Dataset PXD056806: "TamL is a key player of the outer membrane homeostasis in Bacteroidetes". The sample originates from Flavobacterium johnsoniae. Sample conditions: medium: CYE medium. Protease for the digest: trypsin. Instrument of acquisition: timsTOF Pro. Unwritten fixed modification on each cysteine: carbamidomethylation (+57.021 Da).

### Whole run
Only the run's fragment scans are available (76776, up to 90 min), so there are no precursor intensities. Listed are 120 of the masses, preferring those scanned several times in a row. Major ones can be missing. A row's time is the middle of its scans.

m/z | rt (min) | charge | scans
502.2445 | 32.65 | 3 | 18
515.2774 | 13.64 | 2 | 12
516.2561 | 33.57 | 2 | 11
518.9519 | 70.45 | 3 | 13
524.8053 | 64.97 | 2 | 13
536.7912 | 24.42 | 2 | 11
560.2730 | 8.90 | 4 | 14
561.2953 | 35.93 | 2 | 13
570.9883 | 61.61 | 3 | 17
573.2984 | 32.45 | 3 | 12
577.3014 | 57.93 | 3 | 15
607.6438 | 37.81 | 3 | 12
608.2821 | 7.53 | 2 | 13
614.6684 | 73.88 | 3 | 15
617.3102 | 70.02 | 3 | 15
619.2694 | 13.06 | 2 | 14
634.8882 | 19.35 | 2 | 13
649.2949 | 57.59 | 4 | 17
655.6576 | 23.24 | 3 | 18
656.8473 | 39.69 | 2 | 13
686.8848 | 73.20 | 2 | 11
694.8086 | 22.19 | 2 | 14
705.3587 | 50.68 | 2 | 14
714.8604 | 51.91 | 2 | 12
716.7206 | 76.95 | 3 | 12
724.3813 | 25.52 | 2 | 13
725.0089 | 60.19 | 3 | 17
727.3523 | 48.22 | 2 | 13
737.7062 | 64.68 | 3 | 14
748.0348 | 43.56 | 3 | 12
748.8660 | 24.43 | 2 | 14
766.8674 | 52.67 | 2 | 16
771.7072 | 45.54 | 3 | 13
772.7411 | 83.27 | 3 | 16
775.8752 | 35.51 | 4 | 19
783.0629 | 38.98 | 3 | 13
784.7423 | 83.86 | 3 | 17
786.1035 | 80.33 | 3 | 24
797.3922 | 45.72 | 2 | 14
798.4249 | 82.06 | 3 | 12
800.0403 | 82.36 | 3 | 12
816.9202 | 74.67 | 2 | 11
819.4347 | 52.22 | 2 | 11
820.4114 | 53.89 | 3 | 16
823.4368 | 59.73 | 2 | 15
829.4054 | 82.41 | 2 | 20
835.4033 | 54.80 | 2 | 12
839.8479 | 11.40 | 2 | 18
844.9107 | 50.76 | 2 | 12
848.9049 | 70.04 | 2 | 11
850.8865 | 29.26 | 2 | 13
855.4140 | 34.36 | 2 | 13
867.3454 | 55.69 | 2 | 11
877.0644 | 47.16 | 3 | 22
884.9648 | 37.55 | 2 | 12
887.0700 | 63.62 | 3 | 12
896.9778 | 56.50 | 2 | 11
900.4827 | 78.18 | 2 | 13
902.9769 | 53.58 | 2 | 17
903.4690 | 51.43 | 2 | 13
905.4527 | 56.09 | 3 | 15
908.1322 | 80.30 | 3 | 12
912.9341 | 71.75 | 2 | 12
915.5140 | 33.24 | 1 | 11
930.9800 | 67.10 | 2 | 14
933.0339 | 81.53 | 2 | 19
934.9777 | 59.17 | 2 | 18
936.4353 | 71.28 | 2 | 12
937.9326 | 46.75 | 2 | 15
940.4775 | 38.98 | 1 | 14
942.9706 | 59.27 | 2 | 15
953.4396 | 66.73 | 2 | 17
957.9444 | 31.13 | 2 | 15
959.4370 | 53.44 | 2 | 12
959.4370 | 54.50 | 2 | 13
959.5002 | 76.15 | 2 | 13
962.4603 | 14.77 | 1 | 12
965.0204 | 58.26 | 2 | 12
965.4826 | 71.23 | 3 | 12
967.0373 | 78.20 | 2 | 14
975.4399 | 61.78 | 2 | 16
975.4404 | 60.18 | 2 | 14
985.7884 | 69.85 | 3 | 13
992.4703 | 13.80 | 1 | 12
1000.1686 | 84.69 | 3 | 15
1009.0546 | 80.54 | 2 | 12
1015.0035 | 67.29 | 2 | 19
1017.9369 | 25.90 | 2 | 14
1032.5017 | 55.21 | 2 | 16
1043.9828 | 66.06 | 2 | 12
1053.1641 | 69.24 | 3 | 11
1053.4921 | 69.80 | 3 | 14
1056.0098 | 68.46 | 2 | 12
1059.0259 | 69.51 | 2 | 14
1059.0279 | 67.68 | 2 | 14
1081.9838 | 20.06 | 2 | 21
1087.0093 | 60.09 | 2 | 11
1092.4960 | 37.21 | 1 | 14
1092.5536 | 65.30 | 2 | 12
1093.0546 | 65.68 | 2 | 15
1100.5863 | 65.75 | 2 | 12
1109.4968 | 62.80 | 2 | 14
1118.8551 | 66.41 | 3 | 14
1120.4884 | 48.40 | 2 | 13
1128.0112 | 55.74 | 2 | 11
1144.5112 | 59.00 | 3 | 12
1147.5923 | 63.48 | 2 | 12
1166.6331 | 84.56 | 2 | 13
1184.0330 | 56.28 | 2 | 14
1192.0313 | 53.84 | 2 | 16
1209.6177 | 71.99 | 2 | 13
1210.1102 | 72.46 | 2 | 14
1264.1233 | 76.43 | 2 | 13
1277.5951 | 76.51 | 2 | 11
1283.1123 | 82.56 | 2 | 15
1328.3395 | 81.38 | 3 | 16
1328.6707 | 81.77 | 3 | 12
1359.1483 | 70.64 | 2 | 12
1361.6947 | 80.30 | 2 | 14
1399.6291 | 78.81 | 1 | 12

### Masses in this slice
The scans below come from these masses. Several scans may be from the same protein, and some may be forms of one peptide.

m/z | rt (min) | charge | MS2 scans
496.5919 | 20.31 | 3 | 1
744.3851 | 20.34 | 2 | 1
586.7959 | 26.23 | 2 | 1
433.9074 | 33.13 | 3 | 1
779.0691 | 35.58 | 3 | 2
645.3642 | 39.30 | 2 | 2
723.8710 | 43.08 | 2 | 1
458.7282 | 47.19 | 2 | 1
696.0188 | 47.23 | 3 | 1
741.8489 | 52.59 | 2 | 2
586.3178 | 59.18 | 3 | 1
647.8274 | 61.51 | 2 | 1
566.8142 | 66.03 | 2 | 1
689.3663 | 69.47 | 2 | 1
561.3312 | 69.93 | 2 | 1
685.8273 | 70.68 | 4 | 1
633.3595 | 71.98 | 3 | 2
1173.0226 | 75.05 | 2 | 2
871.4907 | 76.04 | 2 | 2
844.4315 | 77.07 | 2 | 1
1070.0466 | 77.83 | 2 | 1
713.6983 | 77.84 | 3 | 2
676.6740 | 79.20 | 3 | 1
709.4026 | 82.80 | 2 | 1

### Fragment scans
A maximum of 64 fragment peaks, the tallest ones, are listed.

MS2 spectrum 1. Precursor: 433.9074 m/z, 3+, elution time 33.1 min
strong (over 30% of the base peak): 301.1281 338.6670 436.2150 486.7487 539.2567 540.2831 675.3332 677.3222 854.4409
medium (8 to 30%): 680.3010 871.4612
Fragment annotation:
y5+	675.3332
y8++	486.7487
Putative IDs:
- TLLTPVHYNNK | toss-up
Source protein: Lipopolysaccharide biosynthesis protein (Fjoh_0352, A5FN30), if the peptide is right

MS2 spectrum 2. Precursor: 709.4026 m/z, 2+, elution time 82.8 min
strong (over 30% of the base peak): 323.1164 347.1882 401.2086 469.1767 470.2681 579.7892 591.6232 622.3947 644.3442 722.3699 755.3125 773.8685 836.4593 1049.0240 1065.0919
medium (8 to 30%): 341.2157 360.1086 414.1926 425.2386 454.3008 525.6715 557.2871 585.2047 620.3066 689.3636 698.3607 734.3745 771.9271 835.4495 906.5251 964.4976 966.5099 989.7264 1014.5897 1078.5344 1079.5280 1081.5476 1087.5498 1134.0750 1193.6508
Fragment annotation:
y3+	347.1882
y6+	722.3699
y7+	835.4495
y8+	964.4976
y9+	1078.5344
b4+	454.3008
y11-NH3++	644.3442
b8-H2O+	906.5251
int(LIN)	341.2157
Putative IDs:
- LLINEILDFAEK | very likely
Source protein: Acetyltransferase, GNAT family (Fjoh_0683, A5FM59)

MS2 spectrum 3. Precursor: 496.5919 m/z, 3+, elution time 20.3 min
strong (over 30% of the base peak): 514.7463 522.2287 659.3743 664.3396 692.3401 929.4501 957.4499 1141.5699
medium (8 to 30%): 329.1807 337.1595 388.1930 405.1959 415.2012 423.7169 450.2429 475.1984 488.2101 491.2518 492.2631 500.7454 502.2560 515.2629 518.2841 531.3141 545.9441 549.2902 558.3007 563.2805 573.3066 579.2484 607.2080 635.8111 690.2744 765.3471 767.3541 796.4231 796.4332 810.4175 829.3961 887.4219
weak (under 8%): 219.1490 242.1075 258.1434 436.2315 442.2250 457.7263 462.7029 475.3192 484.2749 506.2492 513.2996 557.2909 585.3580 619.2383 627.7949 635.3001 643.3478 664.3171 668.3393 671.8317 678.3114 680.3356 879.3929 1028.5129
Fragment annotation:
y5+	531.3141
y6+	659.3743
y7+	796.4332
b4+	522.2287
b5+	579.2484
b6+	692.3401
b7+	829.3961
b7++	415.2012
b8+	957.4499
b9++	514.7463
b10+	1141.5699
b11++	635.8111
y3-H2O+	329.1807
y5-H2O+	513.2996
a6+	664.3396
int(HQA)	337.1595
int(GLHQ)	436.2315
int(LHQA)	450.2429
Putative IDs:
- RYSDGLHQAIEAK | near certain
Source protein: Protein translocase subunit SecA (secA, A5F9W6)
Further peaks fit a co-eluting peptide: LNSCLEEK, 2+, precursor 496.74. Ions: y3+ 405.1959, b4+ 475.1984, y4+ 518.2841, y5+ 678.3114, y6+ 765.3471, y7+ 879.3929

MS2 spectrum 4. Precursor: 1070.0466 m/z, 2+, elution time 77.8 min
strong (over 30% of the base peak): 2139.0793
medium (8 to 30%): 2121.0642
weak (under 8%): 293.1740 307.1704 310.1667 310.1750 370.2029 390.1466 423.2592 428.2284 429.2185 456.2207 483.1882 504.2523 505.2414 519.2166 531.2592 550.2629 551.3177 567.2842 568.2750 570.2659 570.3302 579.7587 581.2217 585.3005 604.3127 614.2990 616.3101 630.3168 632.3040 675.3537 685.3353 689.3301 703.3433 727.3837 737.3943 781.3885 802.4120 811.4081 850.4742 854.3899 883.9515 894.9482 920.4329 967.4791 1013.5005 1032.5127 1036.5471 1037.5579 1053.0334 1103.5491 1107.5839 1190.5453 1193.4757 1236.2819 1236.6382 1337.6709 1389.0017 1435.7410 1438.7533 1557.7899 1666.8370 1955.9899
Fragment annotation:
y2+	310.1750
y3+	423.2592
y4+	551.3177
y5+	737.3943
y6+	850.4742
y8+	1036.5471
y9+	1107.5839
y11+	1337.6709
y16++	883.9515
y19++	1013.5005
b6+	531.2592
b7+	632.3040
b8+	703.3433
b9+	802.4120
b12+	1103.5491
b7-H2O+	614.2990
b8-H2O+	685.3353
a7+	604.3127
a8+	675.3537
prec+	2139.0793
int(LWQ)	428.2284
y8+ isotope	1037.5579
Putative IDs:
- LAGMTGTAVTEAGELWQIYK | near certain
Source protein: Protein translocase subunit SecA (secA, A5F9W6)

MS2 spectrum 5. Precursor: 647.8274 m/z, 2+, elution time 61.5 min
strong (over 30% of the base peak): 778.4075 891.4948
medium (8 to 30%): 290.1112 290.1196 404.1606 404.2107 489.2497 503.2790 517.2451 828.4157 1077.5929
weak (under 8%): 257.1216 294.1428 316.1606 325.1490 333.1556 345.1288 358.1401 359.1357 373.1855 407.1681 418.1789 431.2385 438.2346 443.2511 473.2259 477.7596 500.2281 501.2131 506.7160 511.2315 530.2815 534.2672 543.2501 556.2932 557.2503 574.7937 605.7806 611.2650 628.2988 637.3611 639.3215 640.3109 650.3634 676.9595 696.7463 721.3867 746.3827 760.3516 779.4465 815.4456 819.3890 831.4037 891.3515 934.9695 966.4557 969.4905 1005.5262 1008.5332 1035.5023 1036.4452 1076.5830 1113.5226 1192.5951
Fragment annotation:
y4+	404.2107
y5+	503.2790
y6+	650.3634
y7+	721.3867
y8+	778.4075
y9+	891.4948
y10+	1005.5262
y11+	1076.5830
b3+	290.1196
b4+	404.1606
b5+	517.2451
y11-NH3++	530.2815
a5+	489.2497
prec-NH3++	639.3215
Putative IDs:
- SMANIGAFVAADK | near certain
Source protein: Glycine C-acetyltransferase (SAMN05444388_105165, A0A1M5NXX2)

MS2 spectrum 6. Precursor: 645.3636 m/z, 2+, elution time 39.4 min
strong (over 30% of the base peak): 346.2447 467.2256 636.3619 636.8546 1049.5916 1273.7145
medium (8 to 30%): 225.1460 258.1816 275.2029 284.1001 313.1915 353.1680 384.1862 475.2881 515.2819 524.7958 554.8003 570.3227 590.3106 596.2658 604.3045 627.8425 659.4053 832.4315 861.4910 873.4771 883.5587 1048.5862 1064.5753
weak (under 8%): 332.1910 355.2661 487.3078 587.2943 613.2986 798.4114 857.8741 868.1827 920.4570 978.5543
Fragment annotation:
y2+	275.2029
y3+	346.2447
y4+	475.2881
y6+	659.4053
y10+	1048.5862
y10++	524.7958
b3+	313.1915
y2-NH3+	258.1816
b5-NH3+	467.2256
b6-H2O+	613.2986
b8-NH3+	798.4114
prec-H2O++	636.3619
prec-NH3++	636.8546
Putative IDs:
- QLANGFLAEAKK | near certain
Source protein: Protein translocase subunit SecA (secA, A5F9W6)

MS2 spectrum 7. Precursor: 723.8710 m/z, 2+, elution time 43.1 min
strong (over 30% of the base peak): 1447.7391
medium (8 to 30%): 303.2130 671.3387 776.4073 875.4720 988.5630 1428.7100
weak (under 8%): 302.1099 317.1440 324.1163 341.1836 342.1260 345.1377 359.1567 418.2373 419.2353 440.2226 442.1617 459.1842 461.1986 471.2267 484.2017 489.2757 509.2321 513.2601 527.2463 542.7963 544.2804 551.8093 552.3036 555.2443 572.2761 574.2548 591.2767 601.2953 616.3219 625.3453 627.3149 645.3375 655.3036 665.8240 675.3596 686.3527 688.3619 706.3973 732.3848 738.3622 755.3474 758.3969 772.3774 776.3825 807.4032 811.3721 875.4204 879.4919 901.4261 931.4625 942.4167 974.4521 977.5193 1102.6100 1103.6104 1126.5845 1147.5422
Fragment annotation: -
Putative IDs: unassigned

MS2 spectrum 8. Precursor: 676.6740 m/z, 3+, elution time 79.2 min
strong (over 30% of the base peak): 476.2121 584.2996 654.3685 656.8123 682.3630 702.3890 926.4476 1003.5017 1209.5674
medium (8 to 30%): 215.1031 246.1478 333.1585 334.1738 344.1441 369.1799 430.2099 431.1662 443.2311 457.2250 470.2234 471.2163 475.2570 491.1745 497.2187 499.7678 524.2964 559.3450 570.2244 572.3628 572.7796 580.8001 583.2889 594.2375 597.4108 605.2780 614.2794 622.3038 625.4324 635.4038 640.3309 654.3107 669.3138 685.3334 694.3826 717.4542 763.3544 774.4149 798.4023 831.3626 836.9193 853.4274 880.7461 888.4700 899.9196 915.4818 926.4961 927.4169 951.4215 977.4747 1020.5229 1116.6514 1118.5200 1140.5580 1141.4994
Fragment annotation:
y4+	476.2121
y6+	702.3890
y8+	888.4700
y9+	1003.5017
b4+	470.2234
b5+	583.2889
b6+	682.3630
b8+	926.4476
b11++	614.2794
b11-H2O+	1209.5674
b11-H2O++	605.2780
a6+	654.3685
int(VDE)	344.1441
int(IVDE)	457.2250
Putative IDs:
- HNFAIVDEVDSVLIDDAR | near certain
Source protein: Protein translocase subunit SecA (secA, A5F9W6)

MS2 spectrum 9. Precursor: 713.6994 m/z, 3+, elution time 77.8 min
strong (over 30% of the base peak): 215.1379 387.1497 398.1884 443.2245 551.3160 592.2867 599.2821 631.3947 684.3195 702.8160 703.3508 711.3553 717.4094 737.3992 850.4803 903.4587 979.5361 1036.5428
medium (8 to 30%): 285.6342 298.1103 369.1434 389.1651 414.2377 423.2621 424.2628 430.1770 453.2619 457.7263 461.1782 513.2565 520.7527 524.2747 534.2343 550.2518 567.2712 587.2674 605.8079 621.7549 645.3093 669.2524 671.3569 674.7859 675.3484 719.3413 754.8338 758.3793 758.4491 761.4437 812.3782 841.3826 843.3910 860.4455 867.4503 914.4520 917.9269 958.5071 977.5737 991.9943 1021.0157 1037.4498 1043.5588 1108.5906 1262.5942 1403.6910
Same neutral mass as scan 4, at another charge and at about the same time. Recurring here: scan 4's b8+, y3+, y4+, y5+, y6+ and y8+.
Fragment annotation:
y3+	423.2621
y4+	551.3160
y5+	737.3992
y6+	850.4803
y7+	979.5361
y8+	1036.5428
b8+	703.3508
b10+	903.4587
b6-H2O+	513.2565
a8+	675.3484
int(EAGE)	387.1497
Putative IDs:
- LAGMTGTAVTEAGELWQIYK | very likely
Source protein: Protein translocase subunit SecA (secA, A5F9W6)

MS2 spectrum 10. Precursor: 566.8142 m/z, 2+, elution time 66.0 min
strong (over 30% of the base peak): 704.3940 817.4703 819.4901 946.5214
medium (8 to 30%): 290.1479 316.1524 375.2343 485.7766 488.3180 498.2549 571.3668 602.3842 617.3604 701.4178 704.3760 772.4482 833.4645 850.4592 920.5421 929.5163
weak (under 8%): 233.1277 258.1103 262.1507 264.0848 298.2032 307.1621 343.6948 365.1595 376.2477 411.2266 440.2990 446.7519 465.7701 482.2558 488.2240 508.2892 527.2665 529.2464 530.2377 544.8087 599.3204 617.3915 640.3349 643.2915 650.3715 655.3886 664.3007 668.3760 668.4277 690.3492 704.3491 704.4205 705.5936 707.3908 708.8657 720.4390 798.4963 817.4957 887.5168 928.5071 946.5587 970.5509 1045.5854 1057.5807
Fragment annotation:
y2+	262.1507
y3+	375.2343
y4+	488.3180
y5+	617.3604
y6+	704.3940
y7+	817.4703
y8+	946.5214
y9+	1045.5854
b3+	316.1524
y6-H2O++	343.6948
y8-H2O+	928.5071
b4-H2O+	411.2266
b5-H2O+	498.2549
Putative IDs:
- SVEISELLSR | near certain
Source protein: Protein translocase subunit SecA (secA, A5F9W6)

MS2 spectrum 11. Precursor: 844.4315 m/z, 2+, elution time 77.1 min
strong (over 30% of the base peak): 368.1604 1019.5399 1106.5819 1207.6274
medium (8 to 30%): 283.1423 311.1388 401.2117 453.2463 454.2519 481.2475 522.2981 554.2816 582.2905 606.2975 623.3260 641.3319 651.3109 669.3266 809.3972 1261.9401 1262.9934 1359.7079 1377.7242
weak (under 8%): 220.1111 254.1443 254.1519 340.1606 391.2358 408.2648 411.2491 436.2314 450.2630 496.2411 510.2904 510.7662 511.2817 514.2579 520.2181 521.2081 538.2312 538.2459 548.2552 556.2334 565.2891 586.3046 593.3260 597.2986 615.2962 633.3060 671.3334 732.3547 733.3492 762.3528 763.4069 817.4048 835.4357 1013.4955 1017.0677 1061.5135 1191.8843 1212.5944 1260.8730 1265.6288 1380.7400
Fragment annotation:
y4+	522.2981
y5+	593.3260
y7+	809.3972
y9+	1019.5399
y10+	1106.5819
y11+	1207.6274
y13+	1377.7242
b2+	311.1388
b3+	368.1604
b4+	481.2475
b5+	582.2905
b6+	669.3266
y13-H2O+	1359.7079
b6-H2O+	651.3109
a2+	283.1423
a3+	340.1606
a4+	453.2463
a6+	641.3319
prec-H2O++	835.4357
Putative IDs:
- YFGITSPISEADFIK | near certain
Source protein: Protein translocase subunit SecA (secA, A5F9W6)

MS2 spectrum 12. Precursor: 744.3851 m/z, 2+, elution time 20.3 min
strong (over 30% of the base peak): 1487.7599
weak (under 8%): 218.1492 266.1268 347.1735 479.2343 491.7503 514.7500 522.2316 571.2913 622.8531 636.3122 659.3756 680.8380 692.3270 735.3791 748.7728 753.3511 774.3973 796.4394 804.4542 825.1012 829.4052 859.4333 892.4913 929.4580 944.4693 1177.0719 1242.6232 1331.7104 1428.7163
The same neutral mass as scan 3, at another charge and at about the same time. Shared peaks include scan 3's b4+, b6+, b7+, b9++, y6+ and y7+.
Fragment annotation:
y2+	218.1492
y6+	659.3756
y7+	796.4394
b4+	522.2316
b6+	692.3270
b7+	829.4052
b8++	479.2343
b9++	514.7500
b10++	571.2913
y8-NH3+	892.4913
prec-H2O++	735.3791
prec+	1487.7599
Putative IDs:
- RYSDGLHQAIEAK | near certain
Source protein: Protein translocase subunit SecA (secA, A5F9W6)

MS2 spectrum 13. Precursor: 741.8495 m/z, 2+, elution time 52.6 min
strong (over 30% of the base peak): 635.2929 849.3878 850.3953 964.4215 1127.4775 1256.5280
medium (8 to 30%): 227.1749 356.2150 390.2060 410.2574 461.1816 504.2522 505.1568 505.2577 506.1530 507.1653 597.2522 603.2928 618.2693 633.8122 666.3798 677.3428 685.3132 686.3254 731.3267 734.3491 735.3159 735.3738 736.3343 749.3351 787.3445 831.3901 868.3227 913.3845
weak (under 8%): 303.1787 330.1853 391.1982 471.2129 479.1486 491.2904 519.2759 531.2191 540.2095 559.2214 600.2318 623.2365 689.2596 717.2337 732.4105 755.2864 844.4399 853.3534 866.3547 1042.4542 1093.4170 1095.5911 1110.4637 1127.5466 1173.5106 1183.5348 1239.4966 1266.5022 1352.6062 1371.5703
Fragment annotation:
y2+	303.1787
y3+	390.2060
y4+	504.2522
y5+	635.2929
y6+	734.3491
y7+	849.3878
y8+	964.4215
y9+	1127.4775
y10+	1256.5280
y11++	685.3132
b2+	227.1749
b3+	356.2150
b4+	519.2759
b6+	749.3351
y5-NH3+	618.2693
y7-H2O+	831.3901
y9-NH3+	1110.4637
y10-NH3+	1239.4966
b6-H2O+	731.3267
int(MNSQ)	461.1816
y7+ isotope	850.3953
Putative IDs:
- LLEYDDVMNSQR | near certain
Source protein: Protein translocase subunit SecA (secA, A5F9W6)

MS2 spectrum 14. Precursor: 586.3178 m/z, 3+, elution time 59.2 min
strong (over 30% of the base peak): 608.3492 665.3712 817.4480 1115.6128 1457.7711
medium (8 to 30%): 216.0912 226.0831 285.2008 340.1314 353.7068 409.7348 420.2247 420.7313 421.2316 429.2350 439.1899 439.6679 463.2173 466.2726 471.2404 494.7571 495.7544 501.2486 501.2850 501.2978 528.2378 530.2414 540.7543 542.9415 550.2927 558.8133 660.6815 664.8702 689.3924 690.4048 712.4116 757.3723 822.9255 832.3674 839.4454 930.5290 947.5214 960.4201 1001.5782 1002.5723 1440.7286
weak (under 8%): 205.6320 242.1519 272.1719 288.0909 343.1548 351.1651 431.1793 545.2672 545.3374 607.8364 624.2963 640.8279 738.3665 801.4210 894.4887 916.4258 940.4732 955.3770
Fragment annotation:
y4+	545.3374
y6+	689.3924
y7+	817.4480
y8+	930.5290
y9+	1001.5782
y9++	501.2850
y10+	1115.6128
y11++	607.8364
y12++	664.8702
y13+	1457.7711
b8+	940.4732
y13-NH3+	1440.7286
b6-H2O+	738.3665
a2+	272.1719
Putative IDs:
- LWENVNALQSGLKER | near certain
Source protein: Glycine C-acetyltransferase (SAMN05444388_105165, A0A1M5NXX2)

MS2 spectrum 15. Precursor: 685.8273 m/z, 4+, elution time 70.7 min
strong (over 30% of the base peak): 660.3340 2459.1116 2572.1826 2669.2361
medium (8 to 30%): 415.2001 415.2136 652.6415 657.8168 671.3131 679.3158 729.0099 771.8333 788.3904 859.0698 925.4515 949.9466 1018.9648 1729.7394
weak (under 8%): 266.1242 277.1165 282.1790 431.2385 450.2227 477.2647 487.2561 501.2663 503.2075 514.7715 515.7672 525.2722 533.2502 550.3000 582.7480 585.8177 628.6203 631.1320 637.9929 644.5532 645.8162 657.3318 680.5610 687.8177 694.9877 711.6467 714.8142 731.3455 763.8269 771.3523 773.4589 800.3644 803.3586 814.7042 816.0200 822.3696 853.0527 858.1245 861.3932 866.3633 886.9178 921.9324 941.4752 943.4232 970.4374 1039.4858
Fragment annotation:
y6+	660.3340
y7+	788.3904
y8+	925.4515
y9+	1039.4858
y13++	771.8333
y17++	949.9466
y18+++	679.3158
y20+++	771.3523
y21+	2459.1116
y22+	2572.1826
y23+	2669.2361
b3+	282.1790
b8++	450.2227
b12++	657.3318
int(HQ)	266.1242
int(FE)	277.1165
int(PLFE)	487.2561
Putative IDs:
- APLFEFHGLSVDCIDNHQPSTEAR | near certain
Source protein: Protein translocase subunit SecA (secA, A5F9W6)

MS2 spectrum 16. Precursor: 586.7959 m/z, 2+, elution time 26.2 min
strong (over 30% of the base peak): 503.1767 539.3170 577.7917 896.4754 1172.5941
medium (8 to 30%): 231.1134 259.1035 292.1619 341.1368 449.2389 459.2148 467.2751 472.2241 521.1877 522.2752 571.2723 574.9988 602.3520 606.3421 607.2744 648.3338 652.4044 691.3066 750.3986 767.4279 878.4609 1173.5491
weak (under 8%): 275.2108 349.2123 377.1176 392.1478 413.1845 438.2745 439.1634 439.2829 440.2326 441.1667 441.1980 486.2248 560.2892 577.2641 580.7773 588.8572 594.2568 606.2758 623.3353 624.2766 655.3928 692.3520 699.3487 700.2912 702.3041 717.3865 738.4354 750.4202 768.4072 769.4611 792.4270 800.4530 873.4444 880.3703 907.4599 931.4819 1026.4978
Fragment annotation:
y2+	275.2108
y3+	438.2745
y4+	539.3170
y5+	652.4044
y6+	767.4279
y7+	896.4754
y8++	522.2752
b4+	521.1877
b8+	1026.4978
y6-NH3+	750.3986
y7-H2O+	878.4609
y7-NH3++	440.2326
b2-H2O+	259.1035
b4-H2O+	503.1767
b7-H2O+	880.3703
prec-H2O++	577.7917
prec+	1172.5941
int(FED)	392.1478
Putative IDs:
- EFEDITYKK | near certain
Source protein: 1,4-dihydroxy-2-naphthoyl-CoA synthase (menB, A0A1M5V0Q3)

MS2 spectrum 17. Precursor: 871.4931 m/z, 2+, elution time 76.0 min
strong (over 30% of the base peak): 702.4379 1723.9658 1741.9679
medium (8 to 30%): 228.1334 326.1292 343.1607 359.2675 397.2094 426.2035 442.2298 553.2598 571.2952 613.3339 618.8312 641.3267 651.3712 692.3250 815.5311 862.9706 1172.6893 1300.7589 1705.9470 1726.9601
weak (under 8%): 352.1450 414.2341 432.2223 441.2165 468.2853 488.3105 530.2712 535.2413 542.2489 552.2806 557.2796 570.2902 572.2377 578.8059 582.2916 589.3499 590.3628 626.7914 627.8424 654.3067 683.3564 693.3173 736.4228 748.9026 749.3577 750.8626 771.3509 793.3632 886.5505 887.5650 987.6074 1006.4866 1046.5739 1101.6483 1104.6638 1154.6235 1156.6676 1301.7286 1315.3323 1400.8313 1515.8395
Fragment annotation:
y3+	359.2675
y4+	488.3105
y5+	589.3499
y6+	702.4379
y7+	815.5311
y8+	886.5505
y9+	987.6074
y10+	1101.6483
y11+	1172.6893
y12+	1300.7589
b2+	228.1334
b3+	343.1607
b4+	442.2298
b5+	570.2902
b6+	641.3267
b3-NH3+	326.1292
b5-H2O+	552.2806
b5-NH3+	553.2598
a4+	414.2341
a6+	613.3339
prec-NH3++	862.9706
prec+	1741.9679
Putative IDs:
- QVDVQANTAILTELVK | near certain
Source protein: Lipopolysaccharide biosynthesis protein (Fjoh_0352, A5FN30)

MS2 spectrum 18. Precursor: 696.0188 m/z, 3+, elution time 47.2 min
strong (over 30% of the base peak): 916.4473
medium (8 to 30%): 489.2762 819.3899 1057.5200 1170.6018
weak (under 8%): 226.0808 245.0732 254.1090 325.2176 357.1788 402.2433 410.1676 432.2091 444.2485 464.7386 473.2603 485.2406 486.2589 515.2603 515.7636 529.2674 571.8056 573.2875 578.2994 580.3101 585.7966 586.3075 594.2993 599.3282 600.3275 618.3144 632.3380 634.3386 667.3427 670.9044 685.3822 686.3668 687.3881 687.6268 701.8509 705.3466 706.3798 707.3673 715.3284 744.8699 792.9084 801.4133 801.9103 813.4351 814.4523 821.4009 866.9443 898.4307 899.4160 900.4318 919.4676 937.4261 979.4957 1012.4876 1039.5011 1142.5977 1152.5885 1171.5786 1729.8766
Fragment annotation:
y3+	402.2433
y4+	489.2762
y5+	618.3144
y6+	705.3466
y7+	819.3899
y8+	916.4473
y9++	515.2603
y13++	744.8699
y14++	801.4133
y15+	1729.8766
b3+	357.1788
b4+	485.2406
b7+	813.4351
b8++	464.7386
b9+	1057.5200
b9++	529.2674
b10+	1170.6018
b10++	585.7966
b11++	634.3386
y8-H2O+	898.4307
y8-NH3+	899.4160
y9-NH3+	1012.4876
y14-NH3++	792.9084
b2-H2O+	226.0808
b5-H2O+	580.3101
b6-H2O+	667.3427
b9-H2O+	1039.5011
b10-H2O+	1152.5885
a10+	1142.5977
int(KDEI)	486.2589
y9++ isotope	515.7636
y14++ isotope	801.9103
Putative IDs:
- ENLQLSKDEIPNSESINR | near certain
Source protein: Protein translocase subunit SecA (secA, A5F9W6)

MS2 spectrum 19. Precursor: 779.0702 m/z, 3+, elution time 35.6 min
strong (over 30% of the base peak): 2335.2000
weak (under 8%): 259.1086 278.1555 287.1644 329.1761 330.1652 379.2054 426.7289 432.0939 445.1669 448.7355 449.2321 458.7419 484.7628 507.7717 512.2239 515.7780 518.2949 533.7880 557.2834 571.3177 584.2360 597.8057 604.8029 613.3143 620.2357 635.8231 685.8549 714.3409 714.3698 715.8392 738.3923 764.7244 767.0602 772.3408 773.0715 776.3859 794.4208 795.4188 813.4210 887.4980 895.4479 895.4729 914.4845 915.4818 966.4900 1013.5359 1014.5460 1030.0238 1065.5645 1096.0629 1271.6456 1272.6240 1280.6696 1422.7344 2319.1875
Fragment annotation:
y2+	278.1555
y3+	379.2054
y7+	794.4208
y8+	895.4479
y9+	966.4900
y10+	1065.5645
y11++	597.8057
b5+	613.3143
b6+	714.3409
b7+	813.4210
b8+	914.4845
b9+	1013.5359
b11++	635.8231
y7-H2O+	776.3859
b7-H2O+	795.4188
b8-H2O++	448.7355
b8-NH3++	449.2321
b13-H2O+	1422.7344
prec-H2O+++	773.0715
prec+	2335.2000
b8+ isotope	915.4818
Putative IDs:
- INRNDTVTVQEVATGKTETMK | near certain
Source protein: Protein translocase subunit SecA (secA, A5F9W6)

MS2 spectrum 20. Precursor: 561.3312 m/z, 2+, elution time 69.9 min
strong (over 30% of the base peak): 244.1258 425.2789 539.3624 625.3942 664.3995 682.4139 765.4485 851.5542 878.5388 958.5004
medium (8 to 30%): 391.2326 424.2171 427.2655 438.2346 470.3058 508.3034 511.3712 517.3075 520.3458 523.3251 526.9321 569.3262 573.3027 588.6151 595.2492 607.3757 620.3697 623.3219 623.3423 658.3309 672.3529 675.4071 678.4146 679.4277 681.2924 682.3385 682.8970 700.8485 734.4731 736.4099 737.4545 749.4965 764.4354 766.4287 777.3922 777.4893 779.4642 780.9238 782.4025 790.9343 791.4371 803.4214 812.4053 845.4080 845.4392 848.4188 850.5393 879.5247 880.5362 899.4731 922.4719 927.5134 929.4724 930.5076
Fragment annotation:
y2+	244.1258
b4+	425.2789
b6+	625.3942
b7+	682.4139
b8+	779.4642
b9+	878.5388
b5-H2O+	520.3458
b6-H2O+	607.3757
b7-H2O+	664.3995
a9+	850.5393
Putative IDs:
- TPLIISGPVPQ | near certain
Source protein: Protein translocase subunit SecA (secA, A5F9W6)

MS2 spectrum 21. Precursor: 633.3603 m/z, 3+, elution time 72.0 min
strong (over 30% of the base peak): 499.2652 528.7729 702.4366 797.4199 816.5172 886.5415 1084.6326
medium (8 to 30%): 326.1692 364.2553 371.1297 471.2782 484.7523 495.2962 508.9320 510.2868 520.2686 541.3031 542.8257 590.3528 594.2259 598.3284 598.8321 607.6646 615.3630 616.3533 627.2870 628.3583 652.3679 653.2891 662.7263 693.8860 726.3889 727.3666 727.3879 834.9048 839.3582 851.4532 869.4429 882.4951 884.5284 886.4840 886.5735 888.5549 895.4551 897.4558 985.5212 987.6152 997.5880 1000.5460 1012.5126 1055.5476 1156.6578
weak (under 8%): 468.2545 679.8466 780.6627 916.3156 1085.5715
Against scan 17, this peptide measures about 156.09 Da heavier. Shared peaks include scan 17's y6+ and y9+. Shifted by that mass: that scan's b4+ to 598.3284 (b5+ here), b5+ to 726.3889 (b6+ here), b6+ to 797.4199 (b7+ here).
Fragment annotation:
y6+	702.4366
y8+	886.5735
y9+	987.6152
b4+	499.2652
b5+	598.3284
b6+	726.3889
b7+	797.4199
b9+	1012.5126
b11++	598.8321
y4-NH3+	471.2782
y10-NH3+	1084.6326
y10-NH3++	542.8257
Putative IDs:
- RQVDVQANTAILTELVK | very likely
Source protein: Lipopolysaccharide biosynthesis protein (Fjoh_0352, A5FN30)

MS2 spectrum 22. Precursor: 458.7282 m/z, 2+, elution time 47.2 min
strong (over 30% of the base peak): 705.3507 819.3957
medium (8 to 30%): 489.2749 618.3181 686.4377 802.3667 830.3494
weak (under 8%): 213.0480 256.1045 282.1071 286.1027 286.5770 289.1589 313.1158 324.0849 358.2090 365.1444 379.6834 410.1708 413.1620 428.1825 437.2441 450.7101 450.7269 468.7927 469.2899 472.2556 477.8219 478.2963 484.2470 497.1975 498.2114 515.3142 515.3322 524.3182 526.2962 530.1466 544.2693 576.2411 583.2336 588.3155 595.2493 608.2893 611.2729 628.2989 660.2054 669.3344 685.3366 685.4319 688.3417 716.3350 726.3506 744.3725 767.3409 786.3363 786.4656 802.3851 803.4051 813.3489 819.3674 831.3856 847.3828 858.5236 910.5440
Against scan 18, the neutral mass is about 1169.59 Da lighter. Shared peaks include scan 18's y4+, y5+, y6+ and y7+.
Fragment annotation:
y2+	289.1589
y4+	489.2749
y5+	618.3181
y6+	705.3507
y7+	819.3957
b4+	428.1825
b6+	628.2989
y4-NH3+	472.2556
y7-NH3+	802.3667
b3-NH3+	282.1071
b4-H2O+	410.1708
b5-H2O+	497.1975
b6-NH3+	611.2729
Putative IDs:
- PNSESINR | near certain
Source protein: Protein translocase subunit SecA (secA, A5F9W6)

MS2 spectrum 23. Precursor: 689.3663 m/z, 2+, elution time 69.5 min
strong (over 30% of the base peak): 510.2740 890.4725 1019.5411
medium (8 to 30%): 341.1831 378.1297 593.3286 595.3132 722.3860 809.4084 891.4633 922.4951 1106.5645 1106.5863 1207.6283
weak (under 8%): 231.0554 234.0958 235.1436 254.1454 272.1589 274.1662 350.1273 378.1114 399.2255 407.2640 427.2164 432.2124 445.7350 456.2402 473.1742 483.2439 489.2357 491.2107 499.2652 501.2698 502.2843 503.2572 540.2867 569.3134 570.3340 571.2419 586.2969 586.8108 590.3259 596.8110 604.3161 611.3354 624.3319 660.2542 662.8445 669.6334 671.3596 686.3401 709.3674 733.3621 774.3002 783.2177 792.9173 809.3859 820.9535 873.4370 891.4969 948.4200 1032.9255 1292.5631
Against scan 11, this peptide measures about 310.13 Da lighter. The peaks in common include that scan's y5+, y7+, y9+, y10+ and y11+. Moved by the same mass: scan 11's b5+ to 272.1589 (b3+ here).
Fragment annotation:
y3+	407.2640
y5+	593.3286
y6+	722.3860
y7+	809.4084
y8+	922.4951
y9+	1019.5411
y9++	510.2740
y10+	1106.5645
y11+	1207.6283
y11++	604.3161
b3+	272.1589
b5+	456.2402
y9-H2O++	501.2698
y11-H2O++	595.3132
b3-H2O+	254.1454
b4-H2O+	341.1831
int(ITSP)	399.2255
int(PISE)	427.2164
Putative IDs:
- GITSPISEADFIK | near certain
Source protein: Protein translocase subunit SecA (secA, A5F9W6)

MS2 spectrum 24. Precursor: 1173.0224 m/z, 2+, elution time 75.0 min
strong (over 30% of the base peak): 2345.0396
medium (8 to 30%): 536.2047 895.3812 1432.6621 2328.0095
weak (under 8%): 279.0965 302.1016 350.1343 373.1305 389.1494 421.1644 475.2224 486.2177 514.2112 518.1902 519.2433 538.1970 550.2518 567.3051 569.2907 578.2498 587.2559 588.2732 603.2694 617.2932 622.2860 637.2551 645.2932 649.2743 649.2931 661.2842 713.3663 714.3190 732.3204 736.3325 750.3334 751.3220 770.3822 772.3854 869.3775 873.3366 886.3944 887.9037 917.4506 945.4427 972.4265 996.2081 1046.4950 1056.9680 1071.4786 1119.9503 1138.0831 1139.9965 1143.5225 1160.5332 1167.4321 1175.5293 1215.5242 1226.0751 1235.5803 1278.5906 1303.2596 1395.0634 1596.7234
Fragment annotation:
y5+	713.3663
y6+	770.3822
y7+	917.4506
y8+	1046.4950
y9+	1160.5332
y12+	1432.6621
b3+	350.1343
b4+	421.1644
b5+	536.2047
b6+	649.2743
b7+	750.3334
b10+	1071.4786
y9-NH3+	1143.5225
b5-H2O+	518.1902
b7-H2O+	732.3204
b8-H2O+	895.3812
prec+	2345.0396
Putative IDs:
- AYDADITYGTNNEFGFDYLR | near certain
Source protein: Protein translocase subunit SecA (secA, A5F9W6)

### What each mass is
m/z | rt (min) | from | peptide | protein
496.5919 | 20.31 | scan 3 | RYSDGLHQAIEAK | secA
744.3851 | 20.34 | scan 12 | RYSDGLHQAIEAK | secA
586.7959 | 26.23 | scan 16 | EFEDITYKK | menB
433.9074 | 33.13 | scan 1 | TLLTPVHYNNK (uncertain) | Lipopolysaccharide biosynthesis protein (A5FN30), if the peptide is right
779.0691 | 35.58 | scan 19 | INRNDTVTVQEVATGKTETMK | secA
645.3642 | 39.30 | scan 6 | QLANGFLAEAKK | secA
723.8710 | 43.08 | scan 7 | unknown | -
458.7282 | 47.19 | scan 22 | PNSESINR | secA
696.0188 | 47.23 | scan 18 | ENLQLSKDEIPNSESINR | secA
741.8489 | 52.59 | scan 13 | LLEYDDVMNSQR | secA
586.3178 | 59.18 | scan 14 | LWENVNALQSGLKER | Glycine C-acetyltransferase (A0A1M5NXX2)
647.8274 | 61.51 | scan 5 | SMANIGAFVAADK | Glycine C-acetyltransferase (A0A1M5NXX2)
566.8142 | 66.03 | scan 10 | SVEISELLSR | secA
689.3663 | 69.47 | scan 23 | GITSPISEADFIK | secA
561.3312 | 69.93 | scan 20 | TPLIISGPVPQ | secA
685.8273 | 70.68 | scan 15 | APLFEFHGLSVDCIDNHQPSTEAR | secA
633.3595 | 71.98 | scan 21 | RQVDVQANTAILTELVK | Lipopolysaccharide biosynthesis protein (A5FN30)
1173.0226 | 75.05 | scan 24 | AYDADITYGTNNEFGFDYLR | secA
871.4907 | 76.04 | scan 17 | QVDVQANTAILTELVK | Lipopolysaccharide biosynthesis protein (A5FN30)
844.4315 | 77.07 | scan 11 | YFGITSPISEADFIK | secA
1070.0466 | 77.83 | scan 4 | LAGMTGTAVTEAGELWQIYK | secA
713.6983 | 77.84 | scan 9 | LAGMTGTAVTEAGELWQIYK | secA
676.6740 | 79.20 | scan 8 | HNFAIVDEVDSVLIDDAR | secA
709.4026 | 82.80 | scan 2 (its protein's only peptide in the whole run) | LLINEILDFAEK | Acetyltransferase, GNAT family (A5FM59) (rests on one peptide)

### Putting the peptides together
- Scans 3, 4, 6, 8, 9, 10, 11, 12, 13, 15, 18, 19, 20, 22, 23 and 24: 14 peptides of Protein translocase subunit SecA (secA, A5F9W6). These scans cover residues 234-257, 260-279, 294-322, 344-355, 528-540, 567-586, 638-647, 796-807, 858-872, 1039-1056 and 1077-1097 of its 1114 residues.
- Scans 5 and 14: 2 peptides of Glycine C-acetyltransferase (SAMN05444388_105165, A0A1M5NXX2). These scans cover residues 252-264 and 308-322 of its 419 residues.
- Scans 17 and 21: 2 peptides of Lipopolysaccharide biosynthesis protein (Fjoh_0352, A5FN30). These scans cover residues 277-293 of its 357 residues. Scan 1 may belong here too.